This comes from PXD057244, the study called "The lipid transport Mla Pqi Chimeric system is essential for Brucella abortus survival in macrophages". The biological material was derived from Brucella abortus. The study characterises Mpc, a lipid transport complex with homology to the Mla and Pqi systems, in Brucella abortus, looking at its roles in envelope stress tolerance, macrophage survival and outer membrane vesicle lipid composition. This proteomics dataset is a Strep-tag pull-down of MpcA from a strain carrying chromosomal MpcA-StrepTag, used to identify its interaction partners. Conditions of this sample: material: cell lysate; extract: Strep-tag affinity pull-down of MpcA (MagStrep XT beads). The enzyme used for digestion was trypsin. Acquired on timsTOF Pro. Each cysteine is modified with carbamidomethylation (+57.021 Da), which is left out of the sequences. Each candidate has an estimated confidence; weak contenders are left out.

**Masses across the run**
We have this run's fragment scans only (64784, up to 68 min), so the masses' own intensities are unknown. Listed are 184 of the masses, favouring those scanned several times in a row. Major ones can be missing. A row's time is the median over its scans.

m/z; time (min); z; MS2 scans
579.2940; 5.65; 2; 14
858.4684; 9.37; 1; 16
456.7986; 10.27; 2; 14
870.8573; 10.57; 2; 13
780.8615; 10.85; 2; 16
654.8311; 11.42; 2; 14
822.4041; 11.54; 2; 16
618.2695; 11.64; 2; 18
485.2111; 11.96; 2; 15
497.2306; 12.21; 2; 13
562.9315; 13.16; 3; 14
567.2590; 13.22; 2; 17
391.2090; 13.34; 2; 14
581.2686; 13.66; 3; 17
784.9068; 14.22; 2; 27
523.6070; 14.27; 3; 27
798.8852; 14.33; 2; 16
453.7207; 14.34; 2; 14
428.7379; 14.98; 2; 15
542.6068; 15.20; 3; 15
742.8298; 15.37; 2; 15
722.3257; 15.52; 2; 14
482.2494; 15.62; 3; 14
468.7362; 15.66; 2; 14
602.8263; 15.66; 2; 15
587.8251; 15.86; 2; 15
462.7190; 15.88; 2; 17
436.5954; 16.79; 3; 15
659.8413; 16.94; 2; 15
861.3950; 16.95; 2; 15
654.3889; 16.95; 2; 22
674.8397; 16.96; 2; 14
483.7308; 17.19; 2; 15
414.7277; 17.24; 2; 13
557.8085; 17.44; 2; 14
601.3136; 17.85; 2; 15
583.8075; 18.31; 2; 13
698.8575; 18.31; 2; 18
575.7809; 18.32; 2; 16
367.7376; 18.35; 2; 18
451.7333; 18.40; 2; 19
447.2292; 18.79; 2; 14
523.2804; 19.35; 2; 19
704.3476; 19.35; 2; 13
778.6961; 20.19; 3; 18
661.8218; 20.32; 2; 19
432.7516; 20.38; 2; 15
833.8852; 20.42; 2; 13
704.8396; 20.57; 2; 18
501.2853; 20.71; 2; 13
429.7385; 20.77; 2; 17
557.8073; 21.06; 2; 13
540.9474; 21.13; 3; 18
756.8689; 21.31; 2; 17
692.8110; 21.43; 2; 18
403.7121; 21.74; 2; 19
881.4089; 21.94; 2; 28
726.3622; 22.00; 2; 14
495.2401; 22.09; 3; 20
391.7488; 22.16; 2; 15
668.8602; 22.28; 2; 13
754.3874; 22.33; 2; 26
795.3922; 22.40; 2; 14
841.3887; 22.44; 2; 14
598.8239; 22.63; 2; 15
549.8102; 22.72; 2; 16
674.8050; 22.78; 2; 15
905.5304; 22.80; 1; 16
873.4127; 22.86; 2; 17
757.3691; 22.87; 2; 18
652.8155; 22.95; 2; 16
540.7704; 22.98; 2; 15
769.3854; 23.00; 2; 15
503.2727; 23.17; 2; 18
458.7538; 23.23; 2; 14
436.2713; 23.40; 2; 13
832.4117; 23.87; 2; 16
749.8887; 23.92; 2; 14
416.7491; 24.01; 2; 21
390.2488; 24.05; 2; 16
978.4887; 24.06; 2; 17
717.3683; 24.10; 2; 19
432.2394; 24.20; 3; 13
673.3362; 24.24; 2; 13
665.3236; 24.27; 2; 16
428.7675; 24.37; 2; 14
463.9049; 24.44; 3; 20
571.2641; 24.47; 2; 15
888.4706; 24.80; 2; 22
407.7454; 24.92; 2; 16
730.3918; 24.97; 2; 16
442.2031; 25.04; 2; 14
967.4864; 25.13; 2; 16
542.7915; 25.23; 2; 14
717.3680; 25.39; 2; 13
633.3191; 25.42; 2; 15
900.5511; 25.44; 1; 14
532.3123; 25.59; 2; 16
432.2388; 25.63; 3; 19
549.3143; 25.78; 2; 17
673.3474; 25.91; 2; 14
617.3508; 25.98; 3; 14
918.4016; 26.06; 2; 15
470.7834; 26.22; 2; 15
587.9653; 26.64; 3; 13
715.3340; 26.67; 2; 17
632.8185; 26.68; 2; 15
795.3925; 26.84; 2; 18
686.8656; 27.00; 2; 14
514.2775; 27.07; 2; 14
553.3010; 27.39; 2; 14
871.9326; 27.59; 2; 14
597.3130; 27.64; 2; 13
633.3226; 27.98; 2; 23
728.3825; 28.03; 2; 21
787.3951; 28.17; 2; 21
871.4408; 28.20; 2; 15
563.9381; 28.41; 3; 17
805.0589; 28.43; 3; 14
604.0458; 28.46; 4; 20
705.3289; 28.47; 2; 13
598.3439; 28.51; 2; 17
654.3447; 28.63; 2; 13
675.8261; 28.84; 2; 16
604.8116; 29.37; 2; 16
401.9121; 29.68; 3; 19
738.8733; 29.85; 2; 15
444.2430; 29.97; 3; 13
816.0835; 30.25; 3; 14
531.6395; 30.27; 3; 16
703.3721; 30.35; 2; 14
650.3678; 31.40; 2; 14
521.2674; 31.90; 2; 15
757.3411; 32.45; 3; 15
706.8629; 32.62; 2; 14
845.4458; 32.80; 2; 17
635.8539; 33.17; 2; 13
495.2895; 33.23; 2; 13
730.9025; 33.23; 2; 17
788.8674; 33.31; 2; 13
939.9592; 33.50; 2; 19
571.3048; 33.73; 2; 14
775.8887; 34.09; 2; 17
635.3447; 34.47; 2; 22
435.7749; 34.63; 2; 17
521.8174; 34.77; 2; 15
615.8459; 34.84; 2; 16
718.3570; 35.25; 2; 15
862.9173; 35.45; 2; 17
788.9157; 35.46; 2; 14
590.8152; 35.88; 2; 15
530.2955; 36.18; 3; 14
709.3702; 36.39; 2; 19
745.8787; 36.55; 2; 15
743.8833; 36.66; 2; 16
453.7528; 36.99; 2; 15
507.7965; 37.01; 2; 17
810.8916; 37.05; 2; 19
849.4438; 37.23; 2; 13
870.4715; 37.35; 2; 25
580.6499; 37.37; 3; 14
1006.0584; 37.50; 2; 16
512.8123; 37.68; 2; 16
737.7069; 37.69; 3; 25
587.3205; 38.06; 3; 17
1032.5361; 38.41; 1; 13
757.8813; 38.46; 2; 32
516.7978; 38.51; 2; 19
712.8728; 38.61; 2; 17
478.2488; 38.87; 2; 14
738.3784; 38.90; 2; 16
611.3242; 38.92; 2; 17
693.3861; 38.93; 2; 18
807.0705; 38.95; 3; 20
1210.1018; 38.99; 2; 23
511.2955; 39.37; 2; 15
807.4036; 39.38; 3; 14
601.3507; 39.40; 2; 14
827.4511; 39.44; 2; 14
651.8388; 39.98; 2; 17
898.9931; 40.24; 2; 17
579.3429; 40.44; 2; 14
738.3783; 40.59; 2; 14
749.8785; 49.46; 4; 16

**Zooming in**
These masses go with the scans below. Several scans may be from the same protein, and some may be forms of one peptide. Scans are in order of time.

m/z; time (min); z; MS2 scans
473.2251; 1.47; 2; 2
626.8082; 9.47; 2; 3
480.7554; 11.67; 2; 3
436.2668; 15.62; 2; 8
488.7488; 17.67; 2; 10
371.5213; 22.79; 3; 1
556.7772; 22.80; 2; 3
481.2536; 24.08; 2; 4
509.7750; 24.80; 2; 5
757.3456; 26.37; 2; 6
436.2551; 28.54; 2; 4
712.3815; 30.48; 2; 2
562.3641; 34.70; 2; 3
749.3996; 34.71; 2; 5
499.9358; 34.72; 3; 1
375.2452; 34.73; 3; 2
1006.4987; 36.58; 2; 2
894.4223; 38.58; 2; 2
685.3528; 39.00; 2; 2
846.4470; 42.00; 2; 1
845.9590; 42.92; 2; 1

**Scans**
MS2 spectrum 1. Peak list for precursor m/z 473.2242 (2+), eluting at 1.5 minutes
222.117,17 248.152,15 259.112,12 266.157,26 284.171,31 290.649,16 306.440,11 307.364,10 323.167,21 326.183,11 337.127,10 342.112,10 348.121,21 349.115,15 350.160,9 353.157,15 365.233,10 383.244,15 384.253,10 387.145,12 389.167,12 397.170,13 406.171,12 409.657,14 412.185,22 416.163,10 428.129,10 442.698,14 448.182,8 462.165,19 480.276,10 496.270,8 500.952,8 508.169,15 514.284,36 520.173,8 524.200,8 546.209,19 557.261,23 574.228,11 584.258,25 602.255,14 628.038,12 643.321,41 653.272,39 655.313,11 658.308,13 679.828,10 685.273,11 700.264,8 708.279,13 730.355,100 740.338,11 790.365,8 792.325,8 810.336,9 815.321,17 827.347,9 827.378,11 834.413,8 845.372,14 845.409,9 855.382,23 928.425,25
Best match: TNSEMVHK [99%]
Source protein: Dihydroxy-acid dehydratase (ilvD, Q57FS2)
Assignments: y2 = 284.171 | internal-SEM = 348.121 | y3 = 383.244 | internal-NSEM = 462.165 | y4-H2O = 496.270 | y4 = 514.284 | y5 = 643.321 | y6 = 730.355 | y7-NH3 = 827.378

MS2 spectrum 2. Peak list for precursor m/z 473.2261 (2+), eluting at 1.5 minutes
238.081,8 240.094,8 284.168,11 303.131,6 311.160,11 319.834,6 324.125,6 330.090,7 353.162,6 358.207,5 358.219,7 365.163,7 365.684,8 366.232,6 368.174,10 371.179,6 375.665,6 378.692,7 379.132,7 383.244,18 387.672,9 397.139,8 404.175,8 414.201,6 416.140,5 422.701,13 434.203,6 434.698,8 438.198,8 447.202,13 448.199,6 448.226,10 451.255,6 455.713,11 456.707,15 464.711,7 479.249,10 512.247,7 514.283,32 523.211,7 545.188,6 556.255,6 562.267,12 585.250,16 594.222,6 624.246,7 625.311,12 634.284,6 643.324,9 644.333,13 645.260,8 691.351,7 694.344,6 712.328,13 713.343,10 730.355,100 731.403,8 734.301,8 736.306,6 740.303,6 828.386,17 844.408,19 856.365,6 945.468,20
Same precursor as scan 1 and at about the same time. Recurring here: scan 1's y2, y3, y4, y5 and y6.
Best match: TNSEMVHK [99%]
Source protein: Dihydroxy-acid dehydratase (ilvD, Q57FS2)
Assignments: y2 = 284.168 | b3 = 303.131 | y6 2+ = 365.684 | internal-MVH = 368.174 | y3 = 383.244 | y7 2+ = 422.701 | precursor-NH3 2+ = 464.711 | y4 = 514.283 | y5-H2O = 625.311 | y5 = 643.324 | b6-NH3 = 645.260 | y6 = 730.355 | y7 = 844.408

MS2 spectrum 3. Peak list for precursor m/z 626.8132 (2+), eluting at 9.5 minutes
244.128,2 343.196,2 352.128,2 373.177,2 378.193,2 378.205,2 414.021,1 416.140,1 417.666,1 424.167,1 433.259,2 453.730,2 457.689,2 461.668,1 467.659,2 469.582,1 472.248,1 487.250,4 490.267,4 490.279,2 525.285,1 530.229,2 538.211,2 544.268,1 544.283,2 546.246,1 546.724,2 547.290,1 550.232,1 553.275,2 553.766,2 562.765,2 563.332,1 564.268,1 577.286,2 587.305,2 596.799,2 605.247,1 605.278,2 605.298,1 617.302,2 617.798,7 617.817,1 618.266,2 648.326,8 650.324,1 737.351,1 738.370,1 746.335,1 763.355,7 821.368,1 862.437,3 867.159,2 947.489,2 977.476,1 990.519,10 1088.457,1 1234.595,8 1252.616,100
Best match: FDKVDTDREK [99%]
Source protein: Dihydroxy-acid dehydratase (ilvD, Q57FS2)
Assignments: internal-DKV = 343.196 | y6-H2O 2+ = 373.177 | b4-H2O = 472.248 | y8-NH3 2+ = 487.250 | b4 = 490.267 | y9-H2O 2+ = 544.268 | y4 = 547.290 | y9 2+ = 553.275 | b9 2+ = 553.766 | b5 = 605.298 | precursor-H2O 2+ = 617.798 | y5 = 648.326 | y6-NH3 = 746.335 | y6 = 763.355 | b7 = 821.368 | y7 = 862.437 | b8 = 977.476 | y8 = 990.519 | precursor = 1252.616

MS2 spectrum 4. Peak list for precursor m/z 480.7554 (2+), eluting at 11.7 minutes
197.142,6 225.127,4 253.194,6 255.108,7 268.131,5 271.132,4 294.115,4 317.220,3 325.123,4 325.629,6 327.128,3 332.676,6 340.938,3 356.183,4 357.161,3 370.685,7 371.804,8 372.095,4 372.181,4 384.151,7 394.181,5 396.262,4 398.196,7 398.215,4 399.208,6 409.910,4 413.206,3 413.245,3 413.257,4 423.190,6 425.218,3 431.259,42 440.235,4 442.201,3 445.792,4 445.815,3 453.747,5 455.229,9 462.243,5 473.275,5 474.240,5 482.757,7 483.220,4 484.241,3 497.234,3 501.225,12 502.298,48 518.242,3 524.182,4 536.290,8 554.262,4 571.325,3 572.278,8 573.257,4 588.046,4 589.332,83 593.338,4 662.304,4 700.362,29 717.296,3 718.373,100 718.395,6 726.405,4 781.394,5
Best match: EIESAGGVAK [99%]
Source protein: Dihydroxy-acid dehydratase (ilvD, Q57FS2)
Assignments: b2-H2O = 225.127 | y3 = 317.220 | b3 = 372.181 | y5 = 431.259 | y6 = 502.298 | y7-H2O = 571.325 | y7 = 589.332 | y8-H2O = 700.362 | y8 = 718.373

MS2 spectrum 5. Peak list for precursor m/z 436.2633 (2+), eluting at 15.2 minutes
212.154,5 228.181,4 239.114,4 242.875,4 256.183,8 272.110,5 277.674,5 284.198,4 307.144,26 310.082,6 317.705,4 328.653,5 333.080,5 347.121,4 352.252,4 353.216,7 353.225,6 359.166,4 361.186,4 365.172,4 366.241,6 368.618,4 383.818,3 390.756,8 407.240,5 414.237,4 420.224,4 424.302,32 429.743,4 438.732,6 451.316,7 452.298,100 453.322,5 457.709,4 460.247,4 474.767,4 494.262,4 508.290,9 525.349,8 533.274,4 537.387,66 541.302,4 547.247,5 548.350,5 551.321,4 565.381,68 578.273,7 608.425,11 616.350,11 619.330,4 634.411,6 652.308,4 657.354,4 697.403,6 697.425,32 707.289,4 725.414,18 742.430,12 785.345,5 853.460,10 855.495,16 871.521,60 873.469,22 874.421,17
Best match: RVPVLCK [95%]
Source protein: Dihydroxy-acid dehydratase (ilvD, Q57FS2)
Assignments: a2 = 228.181 | y2 = 307.144 | b3 = 353.225 | y3 = 420.224 | a4 = 424.302 | b4 = 452.298 | a5 = 537.387 | b5-NH3 = 548.350 | b5 = 565.381 | y5 = 616.350 | b6 = 725.414 | precursor = 871.521

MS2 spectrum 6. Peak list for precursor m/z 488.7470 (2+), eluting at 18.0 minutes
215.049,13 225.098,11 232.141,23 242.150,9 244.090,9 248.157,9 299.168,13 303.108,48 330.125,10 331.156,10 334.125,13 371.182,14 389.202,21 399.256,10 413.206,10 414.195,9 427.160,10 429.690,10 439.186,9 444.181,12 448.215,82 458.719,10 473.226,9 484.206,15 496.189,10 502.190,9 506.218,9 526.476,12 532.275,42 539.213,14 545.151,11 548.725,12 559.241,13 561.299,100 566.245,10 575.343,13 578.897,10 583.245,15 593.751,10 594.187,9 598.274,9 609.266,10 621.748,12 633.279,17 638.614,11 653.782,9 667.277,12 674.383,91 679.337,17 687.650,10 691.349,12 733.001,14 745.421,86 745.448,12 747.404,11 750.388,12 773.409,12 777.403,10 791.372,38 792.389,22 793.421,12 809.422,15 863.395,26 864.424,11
Best match: ACALITDGR [99%]
Source protein: Dihydroxy-acid dehydratase (ilvD, Q57FS2)
Assignments: y2 = 232.141 | b3 = 303.108 | y4 = 448.215 | y5 = 561.299 | y6 = 674.383 | y7 = 745.421

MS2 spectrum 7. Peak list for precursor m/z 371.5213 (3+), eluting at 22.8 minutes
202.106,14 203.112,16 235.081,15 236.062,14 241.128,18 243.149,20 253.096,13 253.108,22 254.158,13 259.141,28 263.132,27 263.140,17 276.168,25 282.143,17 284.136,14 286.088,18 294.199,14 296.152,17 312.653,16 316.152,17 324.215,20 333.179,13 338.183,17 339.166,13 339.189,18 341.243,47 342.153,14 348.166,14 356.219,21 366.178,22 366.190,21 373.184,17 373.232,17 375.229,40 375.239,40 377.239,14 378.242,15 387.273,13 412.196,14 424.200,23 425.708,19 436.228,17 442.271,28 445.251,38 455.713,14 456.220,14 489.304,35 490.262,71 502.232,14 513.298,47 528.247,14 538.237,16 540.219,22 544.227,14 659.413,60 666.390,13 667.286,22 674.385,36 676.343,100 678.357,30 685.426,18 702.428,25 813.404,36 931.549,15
Best match: ALDHWDVTR [99%]
Source protein: Dihydroxy-acid dehydratase (ilvD, Q57FS2)
Assignments: y2-NH3 = 259.141 | y2 = 276.168 | b3-H2O = 282.143 | internal-DVT = 316.152 | internal-LDH = 366.178 | y3 = 375.239 | y7-H2O 2+ = 455.713 | y4 = 490.262 | internal-WDVT = 502.232 | y5 = 676.343 | y6 = 813.404

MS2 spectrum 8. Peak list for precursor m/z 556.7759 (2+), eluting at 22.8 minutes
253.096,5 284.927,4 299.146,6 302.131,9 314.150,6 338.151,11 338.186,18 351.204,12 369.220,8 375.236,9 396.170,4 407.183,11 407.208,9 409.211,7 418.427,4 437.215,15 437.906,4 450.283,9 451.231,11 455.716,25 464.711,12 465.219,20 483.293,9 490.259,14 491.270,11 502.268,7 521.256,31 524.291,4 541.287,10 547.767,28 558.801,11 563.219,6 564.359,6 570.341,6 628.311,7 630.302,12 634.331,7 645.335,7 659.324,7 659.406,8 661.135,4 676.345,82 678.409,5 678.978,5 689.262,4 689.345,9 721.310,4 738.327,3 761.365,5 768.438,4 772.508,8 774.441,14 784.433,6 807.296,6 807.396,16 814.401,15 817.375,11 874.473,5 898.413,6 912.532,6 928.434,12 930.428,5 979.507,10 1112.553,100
The same neutral mass as scan 7, at another charge and at about the same time. Shared peaks include that scan's y3, y4 and y5.
Best match: ALDHWDVTR [99%]
Source protein: Dihydroxy-acid dehydratase (ilvD, Q57FS2)
Assignments: y3 = 375.236 | y6 2+ = 407.208 | b4 = 437.215 | y7-H2O 2+ = 455.716 | y7 2+ = 464.711 | y4 = 490.259 | y8 2+ = 521.256 | precursor-H2O 2+ = 547.767 | y5-NH3 = 659.324 | y5 = 676.345 | b6 = 738.327 | y7 = 928.434 | precursor = 1112.553

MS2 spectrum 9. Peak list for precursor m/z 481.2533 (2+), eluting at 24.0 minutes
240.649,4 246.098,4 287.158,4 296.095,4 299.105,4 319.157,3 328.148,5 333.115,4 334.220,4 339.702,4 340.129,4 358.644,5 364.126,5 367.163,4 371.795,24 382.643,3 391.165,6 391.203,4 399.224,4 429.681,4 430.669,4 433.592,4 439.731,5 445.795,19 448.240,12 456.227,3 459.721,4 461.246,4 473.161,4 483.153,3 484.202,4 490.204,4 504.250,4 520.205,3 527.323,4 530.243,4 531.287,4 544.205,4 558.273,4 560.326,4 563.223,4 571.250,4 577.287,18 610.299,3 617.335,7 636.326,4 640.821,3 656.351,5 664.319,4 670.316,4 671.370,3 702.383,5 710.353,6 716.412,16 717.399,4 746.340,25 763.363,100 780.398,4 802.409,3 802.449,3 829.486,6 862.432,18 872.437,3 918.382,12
Best match: VVWEDSVK [98%]
Source protein: Dihydroxy-acid dehydratase (ilvD, Q57FS2)
Assignments: y4 = 448.240 | y5 = 577.287 | y6-NH3 = 746.340 | y6 = 763.363 | y7 = 862.432

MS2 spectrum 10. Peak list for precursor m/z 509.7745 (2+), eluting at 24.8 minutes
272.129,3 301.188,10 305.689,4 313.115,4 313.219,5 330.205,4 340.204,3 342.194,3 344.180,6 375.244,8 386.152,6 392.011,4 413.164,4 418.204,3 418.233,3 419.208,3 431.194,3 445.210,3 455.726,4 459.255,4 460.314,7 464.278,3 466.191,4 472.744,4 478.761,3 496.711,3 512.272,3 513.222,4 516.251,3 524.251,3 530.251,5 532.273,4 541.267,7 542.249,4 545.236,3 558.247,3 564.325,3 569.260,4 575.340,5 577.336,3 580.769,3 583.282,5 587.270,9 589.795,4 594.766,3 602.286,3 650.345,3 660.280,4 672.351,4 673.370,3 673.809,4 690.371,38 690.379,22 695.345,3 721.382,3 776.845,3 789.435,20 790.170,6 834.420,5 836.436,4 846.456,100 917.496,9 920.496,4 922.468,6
Best match: TAGVDDSILK [99%]
Source protein: Dihydroxy-acid dehydratase (ilvD, Q57FS2)
Assignments: y9 2+ = 459.255 | y4 = 460.314 | y5 = 575.340 | y6-H2O = 672.351 | y6 = 690.371 | y7 = 789.435 | y8 = 846.456 | y9 = 917.496

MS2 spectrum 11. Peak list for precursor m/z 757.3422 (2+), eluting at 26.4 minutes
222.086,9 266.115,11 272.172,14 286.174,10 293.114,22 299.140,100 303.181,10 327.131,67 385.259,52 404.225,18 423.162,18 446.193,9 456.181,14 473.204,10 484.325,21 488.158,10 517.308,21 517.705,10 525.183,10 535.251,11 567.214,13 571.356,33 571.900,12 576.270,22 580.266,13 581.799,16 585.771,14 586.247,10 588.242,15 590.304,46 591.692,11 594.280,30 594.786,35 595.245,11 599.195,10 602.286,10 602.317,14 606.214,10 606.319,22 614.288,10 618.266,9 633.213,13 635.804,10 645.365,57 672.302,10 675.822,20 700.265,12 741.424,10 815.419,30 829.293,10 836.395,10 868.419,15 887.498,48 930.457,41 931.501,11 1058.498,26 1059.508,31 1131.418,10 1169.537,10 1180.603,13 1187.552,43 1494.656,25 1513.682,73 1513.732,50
Best match: YYEQDDESVLPR [99%]
Source protein: Dihydroxy-acid dehydratase (ilvD, Q57FS2)
Assignments: y2 = 272.172 | a2 = 299.140 | b2 = 327.131 | y3 = 385.259 | b3 = 456.181 | y4 = 484.325 | b4-NH3 = 567.214 | y5 = 571.356 | y10-NH3 2+ = 585.771 | y10 2+ = 594.280 | y10 2+ 13C = 594.786 | y11 2+ = 675.822 | y7 = 815.419 | y8 = 930.457 | y9 = 1058.498 | y9 13C = 1059.508 | y10-H2O = 1169.537 | y10 = 1187.552 | precursor = 1513.682

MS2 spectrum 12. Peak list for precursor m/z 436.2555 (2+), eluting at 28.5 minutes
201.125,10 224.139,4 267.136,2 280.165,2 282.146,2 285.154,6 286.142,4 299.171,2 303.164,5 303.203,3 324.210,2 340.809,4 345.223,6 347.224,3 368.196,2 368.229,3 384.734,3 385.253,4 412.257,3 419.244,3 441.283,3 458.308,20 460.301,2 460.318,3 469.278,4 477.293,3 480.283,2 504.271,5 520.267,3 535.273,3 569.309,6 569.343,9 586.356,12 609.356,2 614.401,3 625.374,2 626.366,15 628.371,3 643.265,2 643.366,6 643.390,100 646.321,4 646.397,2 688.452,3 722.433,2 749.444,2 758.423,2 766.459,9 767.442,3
Best match: DLGQLVAR [98%]
Source protein: Dihydroxy-acid dehydratase (ilvD, Q57FS2)
Assignments: a2 = 201.125 | b3 = 286.142 | internal-LGQ = 299.171 | y3 = 345.223 | internal-LGQL = 412.257 | y4-NH3 = 441.283 | y4 = 458.308 | y5-NH3 = 569.343 | y5 = 586.356 | y6-NH3 = 626.366 | y6 = 643.390

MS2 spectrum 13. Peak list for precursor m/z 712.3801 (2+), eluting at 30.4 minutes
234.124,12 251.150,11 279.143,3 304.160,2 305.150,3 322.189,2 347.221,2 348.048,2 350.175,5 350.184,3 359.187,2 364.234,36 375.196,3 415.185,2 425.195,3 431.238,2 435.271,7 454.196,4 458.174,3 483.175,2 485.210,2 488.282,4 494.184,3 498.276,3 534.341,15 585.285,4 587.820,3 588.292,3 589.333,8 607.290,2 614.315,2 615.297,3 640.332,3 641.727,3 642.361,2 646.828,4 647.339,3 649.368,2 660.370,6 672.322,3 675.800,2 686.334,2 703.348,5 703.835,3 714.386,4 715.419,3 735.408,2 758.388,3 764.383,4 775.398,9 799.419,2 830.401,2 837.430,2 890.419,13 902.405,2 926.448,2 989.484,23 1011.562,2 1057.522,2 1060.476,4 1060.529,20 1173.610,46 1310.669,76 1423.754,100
Best match: IHLAVDDATLAER [99%]
Source protein: Dihydroxy-acid dehydratase (ilvD, Q57FS2)
Assignments: b2 = 251.150 | y2 = 304.160 | internal-HLA = 322.189 | b3 = 364.234 | y3 = 375.196 | b4 = 435.271 | y4 = 488.282 | b5 = 534.341 | y5 = 589.333 | y6-H2O = 642.361 | y12-H2O 2+ = 646.828 | b6 = 649.368 | y6 = 660.370 | b7 = 764.383 | y7 = 775.398 | y8 = 890.419 | y9 = 989.484 | y10 = 1060.529 | y11 = 1173.610 | y12 = 1310.669 | precursor = 1423.754

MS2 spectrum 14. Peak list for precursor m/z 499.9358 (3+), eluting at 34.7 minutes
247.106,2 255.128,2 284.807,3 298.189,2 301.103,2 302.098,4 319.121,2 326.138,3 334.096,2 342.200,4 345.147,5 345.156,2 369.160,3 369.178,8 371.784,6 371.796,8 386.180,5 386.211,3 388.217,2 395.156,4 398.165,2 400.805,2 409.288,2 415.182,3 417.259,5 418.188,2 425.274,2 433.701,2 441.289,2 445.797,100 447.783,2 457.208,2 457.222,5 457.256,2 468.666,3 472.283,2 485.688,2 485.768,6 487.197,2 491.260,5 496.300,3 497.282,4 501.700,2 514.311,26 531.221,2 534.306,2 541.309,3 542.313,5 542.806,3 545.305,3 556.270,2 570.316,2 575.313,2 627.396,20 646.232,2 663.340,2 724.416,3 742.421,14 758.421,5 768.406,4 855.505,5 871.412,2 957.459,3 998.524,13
Best match: EGDIIDIDIPNRK [99%]
Source protein: Dihydroxy-acid dehydratase (ilvD, Q57FS2)
Assignments: b3 = 302.098 | internal-DII = 342.200 | b4 = 415.182 | y3 = 417.259 | y8 2+ = 485.768 | y4-H2O = 496.300 | y4-NH3 = 497.282 | y4 = 514.311 | y9 2+ = 542.313 | y5 = 627.396 | y6-H2O = 724.416 | y6 = 742.421 | y7 = 855.505 | b8 = 871.412

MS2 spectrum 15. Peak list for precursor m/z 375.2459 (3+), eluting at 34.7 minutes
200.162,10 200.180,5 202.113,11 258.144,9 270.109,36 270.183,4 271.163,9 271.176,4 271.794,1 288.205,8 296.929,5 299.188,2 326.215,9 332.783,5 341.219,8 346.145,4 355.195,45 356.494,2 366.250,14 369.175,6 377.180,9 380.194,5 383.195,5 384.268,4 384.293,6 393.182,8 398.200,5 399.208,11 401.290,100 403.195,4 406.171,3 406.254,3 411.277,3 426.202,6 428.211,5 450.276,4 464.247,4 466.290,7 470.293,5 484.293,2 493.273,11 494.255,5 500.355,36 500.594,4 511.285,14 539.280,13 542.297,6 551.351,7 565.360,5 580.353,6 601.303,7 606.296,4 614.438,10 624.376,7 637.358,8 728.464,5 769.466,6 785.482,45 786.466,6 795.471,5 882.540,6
Best match: IKPGDIVLIR [99%]
Source protein: Dihydroxy-acid dehydratase (ilvD, Q57FS2)
Assignments: internal-PGD = 270.109 | y2-NH3 = 271.176 | y2 = 288.205 | internal-PGDI = 383.195 | y3-NH3 = 384.268 | y3 = 401.290 | b5-H2O = 493.273 | b5-NH3 = 494.255 | y4 = 500.355 | b5 = 511.285 | b6 = 624.376 | y6 = 728.464 | y7 = 785.482 | y8 = 882.540

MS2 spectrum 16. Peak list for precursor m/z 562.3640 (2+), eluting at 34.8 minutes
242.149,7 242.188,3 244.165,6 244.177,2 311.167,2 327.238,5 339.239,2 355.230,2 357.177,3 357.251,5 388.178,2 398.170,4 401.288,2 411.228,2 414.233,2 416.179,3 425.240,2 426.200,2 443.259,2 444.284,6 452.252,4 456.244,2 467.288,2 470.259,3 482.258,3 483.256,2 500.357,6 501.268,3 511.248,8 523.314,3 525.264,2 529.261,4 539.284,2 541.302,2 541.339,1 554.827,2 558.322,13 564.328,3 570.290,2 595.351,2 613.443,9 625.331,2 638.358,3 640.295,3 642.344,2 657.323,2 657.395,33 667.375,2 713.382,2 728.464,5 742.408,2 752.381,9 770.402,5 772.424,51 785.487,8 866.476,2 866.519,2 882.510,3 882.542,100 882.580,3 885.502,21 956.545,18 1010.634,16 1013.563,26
Same neutral mass as scan 15, in a different charge state and at about the same time. Shared peaks include scan 15's y3, y4, y6, y7 and y8.
Best match: IKPGDIVLIR [99%]
Source protein: Dihydroxy-acid dehydratase (ilvD, Q57FS2)
Assignments: b2 = 242.188 | b3 = 339.239 | y3 = 401.288 | internal-PGDIV = 482.258 | y4 = 500.357 | y5 = 613.443 | y6 = 728.464 | y7 = 785.487 | y8 = 882.542 | y9 = 1010.634

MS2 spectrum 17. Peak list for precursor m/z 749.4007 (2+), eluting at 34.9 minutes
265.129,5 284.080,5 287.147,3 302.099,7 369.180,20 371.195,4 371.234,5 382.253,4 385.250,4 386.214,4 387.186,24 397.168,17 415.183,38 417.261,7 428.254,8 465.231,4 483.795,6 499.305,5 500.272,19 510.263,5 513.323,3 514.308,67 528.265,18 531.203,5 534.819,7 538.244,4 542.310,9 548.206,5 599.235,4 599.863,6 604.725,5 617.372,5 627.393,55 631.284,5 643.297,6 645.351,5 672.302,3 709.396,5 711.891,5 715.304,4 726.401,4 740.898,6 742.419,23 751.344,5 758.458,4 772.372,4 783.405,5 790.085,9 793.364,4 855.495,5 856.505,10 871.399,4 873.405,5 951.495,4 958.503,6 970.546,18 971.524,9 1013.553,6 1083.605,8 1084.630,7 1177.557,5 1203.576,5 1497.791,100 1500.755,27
The same neutral mass as scan 14, in a different charge state and at about the same time. The peaks in common include that scan's b4, b8, y3, y4, y5, y6, y7 and y9 2+.
Best match: EGDIIDIDIPNRK [99%]
Source protein: Dihydroxy-acid dehydratase (ilvD, Q57FS2)
Assignments: b3 = 302.099 | a4 = 387.186 | b4-H2O = 397.168 | b4 = 415.183 | y3 = 417.261 | y7 2+ = 428.254 | a5 = 500.272 | b5-H2O = 510.263 | y4 = 514.308 | b5 = 528.265 | y9 2+ = 542.310 | y5 = 627.393 | b6 = 643.297 | precursor-NH3 2+ = 740.898 | y6 = 742.419 | y7 = 855.495 | b8 = 871.399 | y8 = 970.546 | y9 = 1083.605 | b11-H2O = 1177.557 | precursor = 1497.791

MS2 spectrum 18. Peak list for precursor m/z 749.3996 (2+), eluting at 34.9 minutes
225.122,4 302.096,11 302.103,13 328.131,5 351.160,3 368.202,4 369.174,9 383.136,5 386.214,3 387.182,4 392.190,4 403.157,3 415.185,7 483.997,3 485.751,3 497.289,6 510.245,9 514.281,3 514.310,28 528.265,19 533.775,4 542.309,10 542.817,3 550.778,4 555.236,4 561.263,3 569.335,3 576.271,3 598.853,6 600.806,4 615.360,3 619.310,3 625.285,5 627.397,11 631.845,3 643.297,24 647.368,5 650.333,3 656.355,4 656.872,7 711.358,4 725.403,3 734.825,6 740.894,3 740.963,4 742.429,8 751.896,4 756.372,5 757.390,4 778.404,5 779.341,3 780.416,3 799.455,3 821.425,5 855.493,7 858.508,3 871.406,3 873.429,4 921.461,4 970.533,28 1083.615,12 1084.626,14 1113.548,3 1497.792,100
Same neutral mass as scan 14, in a different charge state and at about the same time. Recurring here: scan 14's b3, b4, b8, y4, y5, y6, y7 and y9 2+.
Best match: EGDIIDIDIPNRK [99%]
Source protein: Dihydroxy-acid dehydratase (ilvD, Q57FS2)
Assignments: b3 = 302.096 | internal-PNR = 368.202 | b4 = 415.185 | y4-NH3 = 497.289 | y4 = 514.310 | b5 = 528.265 | y9 2+ = 542.309 | y10 2+ = 598.853 | b6-H2O = 625.285 | y5 = 627.397 | b6 = 643.297 | y11-H2O 2+ = 647.368 | y11 2+ = 656.355 | y6-NH3 = 725.403 | precursor-NH3 2+ = 740.894 | y6 = 742.429 | b7 = 756.372 | y7 = 855.493 | b8 = 871.406 | y8 = 970.533 | y9 = 1083.615 | y9 13C = 1084.626 | precursor = 1497.792

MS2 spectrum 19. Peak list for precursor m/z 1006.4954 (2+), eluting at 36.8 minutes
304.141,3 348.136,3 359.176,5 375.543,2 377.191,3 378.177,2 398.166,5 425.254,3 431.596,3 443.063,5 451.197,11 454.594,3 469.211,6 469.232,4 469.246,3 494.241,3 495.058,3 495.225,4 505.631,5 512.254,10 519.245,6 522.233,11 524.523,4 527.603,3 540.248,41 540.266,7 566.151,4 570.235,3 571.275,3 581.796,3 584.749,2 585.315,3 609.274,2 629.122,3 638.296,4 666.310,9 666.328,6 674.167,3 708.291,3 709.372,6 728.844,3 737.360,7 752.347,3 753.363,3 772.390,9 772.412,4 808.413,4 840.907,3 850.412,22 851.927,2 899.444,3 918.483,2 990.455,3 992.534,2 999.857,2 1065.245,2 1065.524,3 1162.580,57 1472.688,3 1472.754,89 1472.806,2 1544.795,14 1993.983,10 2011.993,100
Best match: FYSAAPGGVPTQVAFSQER [90%]
Source protein: Dihydroxy-acid dehydratase (ilvD, Q57FS2)
Assignments: b3 = 398.166 | b4-H2O = 451.197 | b4 = 469.211 | a5 = 512.254 | y4 = 519.245 | b5-H2O = 522.233 | b5 = 540.248 | y10 2+ = 581.796 | y5 = 666.328 | y6 = 737.360 | y15 2+ = 772.390 | b9 = 850.412 | y9 = 1065.524 | y10 = 1162.580 | y14 = 1472.754 | precursor = 2011.993

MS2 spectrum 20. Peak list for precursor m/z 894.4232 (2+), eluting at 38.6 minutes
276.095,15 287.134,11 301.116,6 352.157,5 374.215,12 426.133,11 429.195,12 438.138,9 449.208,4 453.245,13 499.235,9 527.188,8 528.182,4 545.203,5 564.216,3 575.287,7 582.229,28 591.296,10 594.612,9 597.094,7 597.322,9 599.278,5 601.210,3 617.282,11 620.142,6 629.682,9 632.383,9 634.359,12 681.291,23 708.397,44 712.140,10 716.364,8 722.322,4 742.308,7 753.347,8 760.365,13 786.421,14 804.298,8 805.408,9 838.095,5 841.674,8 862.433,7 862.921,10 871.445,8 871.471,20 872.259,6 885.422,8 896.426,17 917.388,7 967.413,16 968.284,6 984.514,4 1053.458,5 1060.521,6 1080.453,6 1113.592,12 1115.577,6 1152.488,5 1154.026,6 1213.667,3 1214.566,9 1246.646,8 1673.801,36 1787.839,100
Best match: GGPGM(ox)QEMLYPTSYLK [85%]
Source protein: Dihydroxy-acid dehydratase (ilvD, Q57FS2)
Assignments: b6-NH3 = 527.188 | y6 = 708.397 | y12 2+ = 760.365 | b8 = 804.298 | y7 = 871.445 | precursor-H2O 2+ = 885.422 | b9 = 917.388 | b10 = 1080.453 | y9 = 1115.577 | y14 = 1673.801 | precursor = 1787.839

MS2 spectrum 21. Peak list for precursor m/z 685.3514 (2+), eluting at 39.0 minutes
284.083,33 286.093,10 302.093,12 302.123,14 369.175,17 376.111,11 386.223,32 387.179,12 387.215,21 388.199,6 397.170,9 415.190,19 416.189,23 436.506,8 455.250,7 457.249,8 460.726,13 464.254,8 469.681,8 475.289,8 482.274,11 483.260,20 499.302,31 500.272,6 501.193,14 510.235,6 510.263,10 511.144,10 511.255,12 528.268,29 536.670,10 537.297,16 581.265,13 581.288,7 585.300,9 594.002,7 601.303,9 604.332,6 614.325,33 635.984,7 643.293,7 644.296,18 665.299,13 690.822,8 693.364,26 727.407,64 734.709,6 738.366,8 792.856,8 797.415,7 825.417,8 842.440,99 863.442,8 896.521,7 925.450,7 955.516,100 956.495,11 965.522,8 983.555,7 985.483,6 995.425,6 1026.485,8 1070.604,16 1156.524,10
Compared with scan 18, the neutral mass is about 128.10 Da lighter. Shared peaks include that scan's b3, b4, b5 and b6. Moved by the same mass: that scan's y5 to 499.302 (y4 here), y6 to 614.325 (y5 here), y7 to 727.407 (y6 here), y8 to 842.440 (y7 here), y9 to 955.516 (y8 here).
Best match: EGDIIDIDIPNR [99%]
Source protein: Dihydroxy-acid dehydratase (ilvD, Q57FS2)
Assignments: b3-H2O = 284.083 | b3 = 302.093 | b4-H2O = 397.170 | b4 = 415.190 | y4-NH3 = 482.274 | y4 = 499.302 | a5 = 500.272 | b5-H2O = 510.263 | b5 = 528.268 | y5 = 614.325 | b6 = 643.293 | y6 = 727.407 | b7-H2O = 738.366 | y7-NH3 = 825.417 | y7 = 842.440 | y8 = 955.516

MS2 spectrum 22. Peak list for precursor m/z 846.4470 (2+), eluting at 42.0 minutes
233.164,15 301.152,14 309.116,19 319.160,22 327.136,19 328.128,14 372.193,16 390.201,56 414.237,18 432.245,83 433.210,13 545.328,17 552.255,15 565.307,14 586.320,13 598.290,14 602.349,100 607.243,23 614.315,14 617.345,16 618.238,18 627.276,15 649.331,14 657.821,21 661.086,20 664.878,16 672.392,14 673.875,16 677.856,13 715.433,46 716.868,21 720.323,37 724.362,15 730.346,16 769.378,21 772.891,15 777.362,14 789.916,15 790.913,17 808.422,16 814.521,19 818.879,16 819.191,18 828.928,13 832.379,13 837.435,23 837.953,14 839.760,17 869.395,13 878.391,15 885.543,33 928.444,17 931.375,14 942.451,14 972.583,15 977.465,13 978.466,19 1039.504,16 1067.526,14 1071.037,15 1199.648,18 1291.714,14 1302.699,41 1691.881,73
Best match: IFESQDSAVLGILN(deam)GK [95%]
Source protein: Dihydroxy-acid dehydratase (ilvD, Q57FS2)
Assignments: a2 = 233.164 | y3-H2O = 301.152 | y3 = 319.160 | b3-H2O = 372.193 | b3 = 390.201 | y4-H2O = 414.237 | y4 = 432.245 | y5 = 545.328 | y6 = 602.349 | y7 = 715.433 | b6 = 720.323 | y15 2+ = 789.916 | precursor-H2O 2+ = 837.435 | b8 = 878.391 | y9 = 885.543 | y10 = 972.583 | b9 = 977.465 | y13 = 1302.699 | precursor = 1691.881

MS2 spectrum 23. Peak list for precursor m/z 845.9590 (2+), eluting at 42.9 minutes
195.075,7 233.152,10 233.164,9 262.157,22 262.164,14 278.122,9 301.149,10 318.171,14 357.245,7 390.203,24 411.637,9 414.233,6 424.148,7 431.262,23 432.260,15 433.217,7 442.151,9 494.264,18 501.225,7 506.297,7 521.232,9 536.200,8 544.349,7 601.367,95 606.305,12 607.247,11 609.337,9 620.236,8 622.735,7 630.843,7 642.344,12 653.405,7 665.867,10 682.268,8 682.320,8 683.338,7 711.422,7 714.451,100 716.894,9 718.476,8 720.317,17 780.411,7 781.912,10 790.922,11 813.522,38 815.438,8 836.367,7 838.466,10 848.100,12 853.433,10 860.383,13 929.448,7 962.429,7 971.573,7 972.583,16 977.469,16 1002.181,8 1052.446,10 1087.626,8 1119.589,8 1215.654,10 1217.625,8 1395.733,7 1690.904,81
Against scan 22, the neutral mass is about 0.98 Da lighter. Recurring here: scan 22's b3, b6 and b9. Shifted by that mass: that scan's y4 to 431.262, y5 to 544.349, y6 to 601.367, y7 to 714.451.
Best match: IFESQDSAVLGILNGK [99%]
Source protein: Dihydroxy-acid dehydratase (ilvD, Q57FS2)
Assignments: a2 = 233.164 | y3-NH3 = 301.149 | y3 = 318.171 | b3 = 390.203 | y4-NH3 = 414.233 | y4 = 431.262 | y5 = 544.349 | y6 = 601.367 | y13-H2O 2+ = 642.344 | y7 = 714.451 | b6 = 720.317 | y15-H2O 2+ = 780.411 | y8 = 813.522 | b8-H2O = 860.383 | y10 = 971.573 | b9 = 977.469 | precursor = 1690.904

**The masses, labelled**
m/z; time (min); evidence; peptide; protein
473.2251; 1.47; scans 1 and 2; TNSEMVHK; ilvD
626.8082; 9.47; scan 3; FDKVDTDREK; ilvD
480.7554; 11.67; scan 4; EIESAGGVAK; ilvD
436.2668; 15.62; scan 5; RVPVLCK; ilvD
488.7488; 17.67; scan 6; ACALITDGR; ilvD
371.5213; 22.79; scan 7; ALDHWDVTR; ilvD
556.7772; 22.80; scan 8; ALDHWDVTR; ilvD
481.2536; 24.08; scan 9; VVWEDSVK; ilvD
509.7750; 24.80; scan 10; TAGVDDSILK; ilvD
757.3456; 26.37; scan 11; YYEQDDESVLPR; ilvD
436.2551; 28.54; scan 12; DLGQLVAR; ilvD
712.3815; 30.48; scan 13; IHLAVDDATLAER; ilvD
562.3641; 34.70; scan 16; IKPGDIVLIR; ilvD
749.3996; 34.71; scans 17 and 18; EGDIIDIDIPNRK; ilvD
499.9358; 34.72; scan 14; EGDIIDIDIPNRK; ilvD
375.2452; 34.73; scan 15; IKPGDIVLIR; ilvD
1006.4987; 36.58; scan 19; FYSAAPGGVPTQVAFSQER; ilvD
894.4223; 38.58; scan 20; GGPGM(ox)QEMLYPTSYLK; ilvD
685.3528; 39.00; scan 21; EGDIIDIDIPNR; ilvD
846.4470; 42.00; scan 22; IFESQDSAVLGILN(deam)GK; ilvD
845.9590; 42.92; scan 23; IFESQDSAVLGILNGK; ilvD

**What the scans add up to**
- Scans 1, 2, 3, 4, 5, 6, 7, 8, 9, 10, 11, 12, 13, 14, 15, 16, 17, 18, 19, 20, 21, 22 and 23: 17 peptides of Dihydroxy-acid dehydratase (ilvD, Q57FS2). These scans cover residues 55-72, 153-160, 246-257, 307-313, 360-395, 397-406, 438-447, 454-479, 485-500, 507-515 and 543-568 of its 611 residues.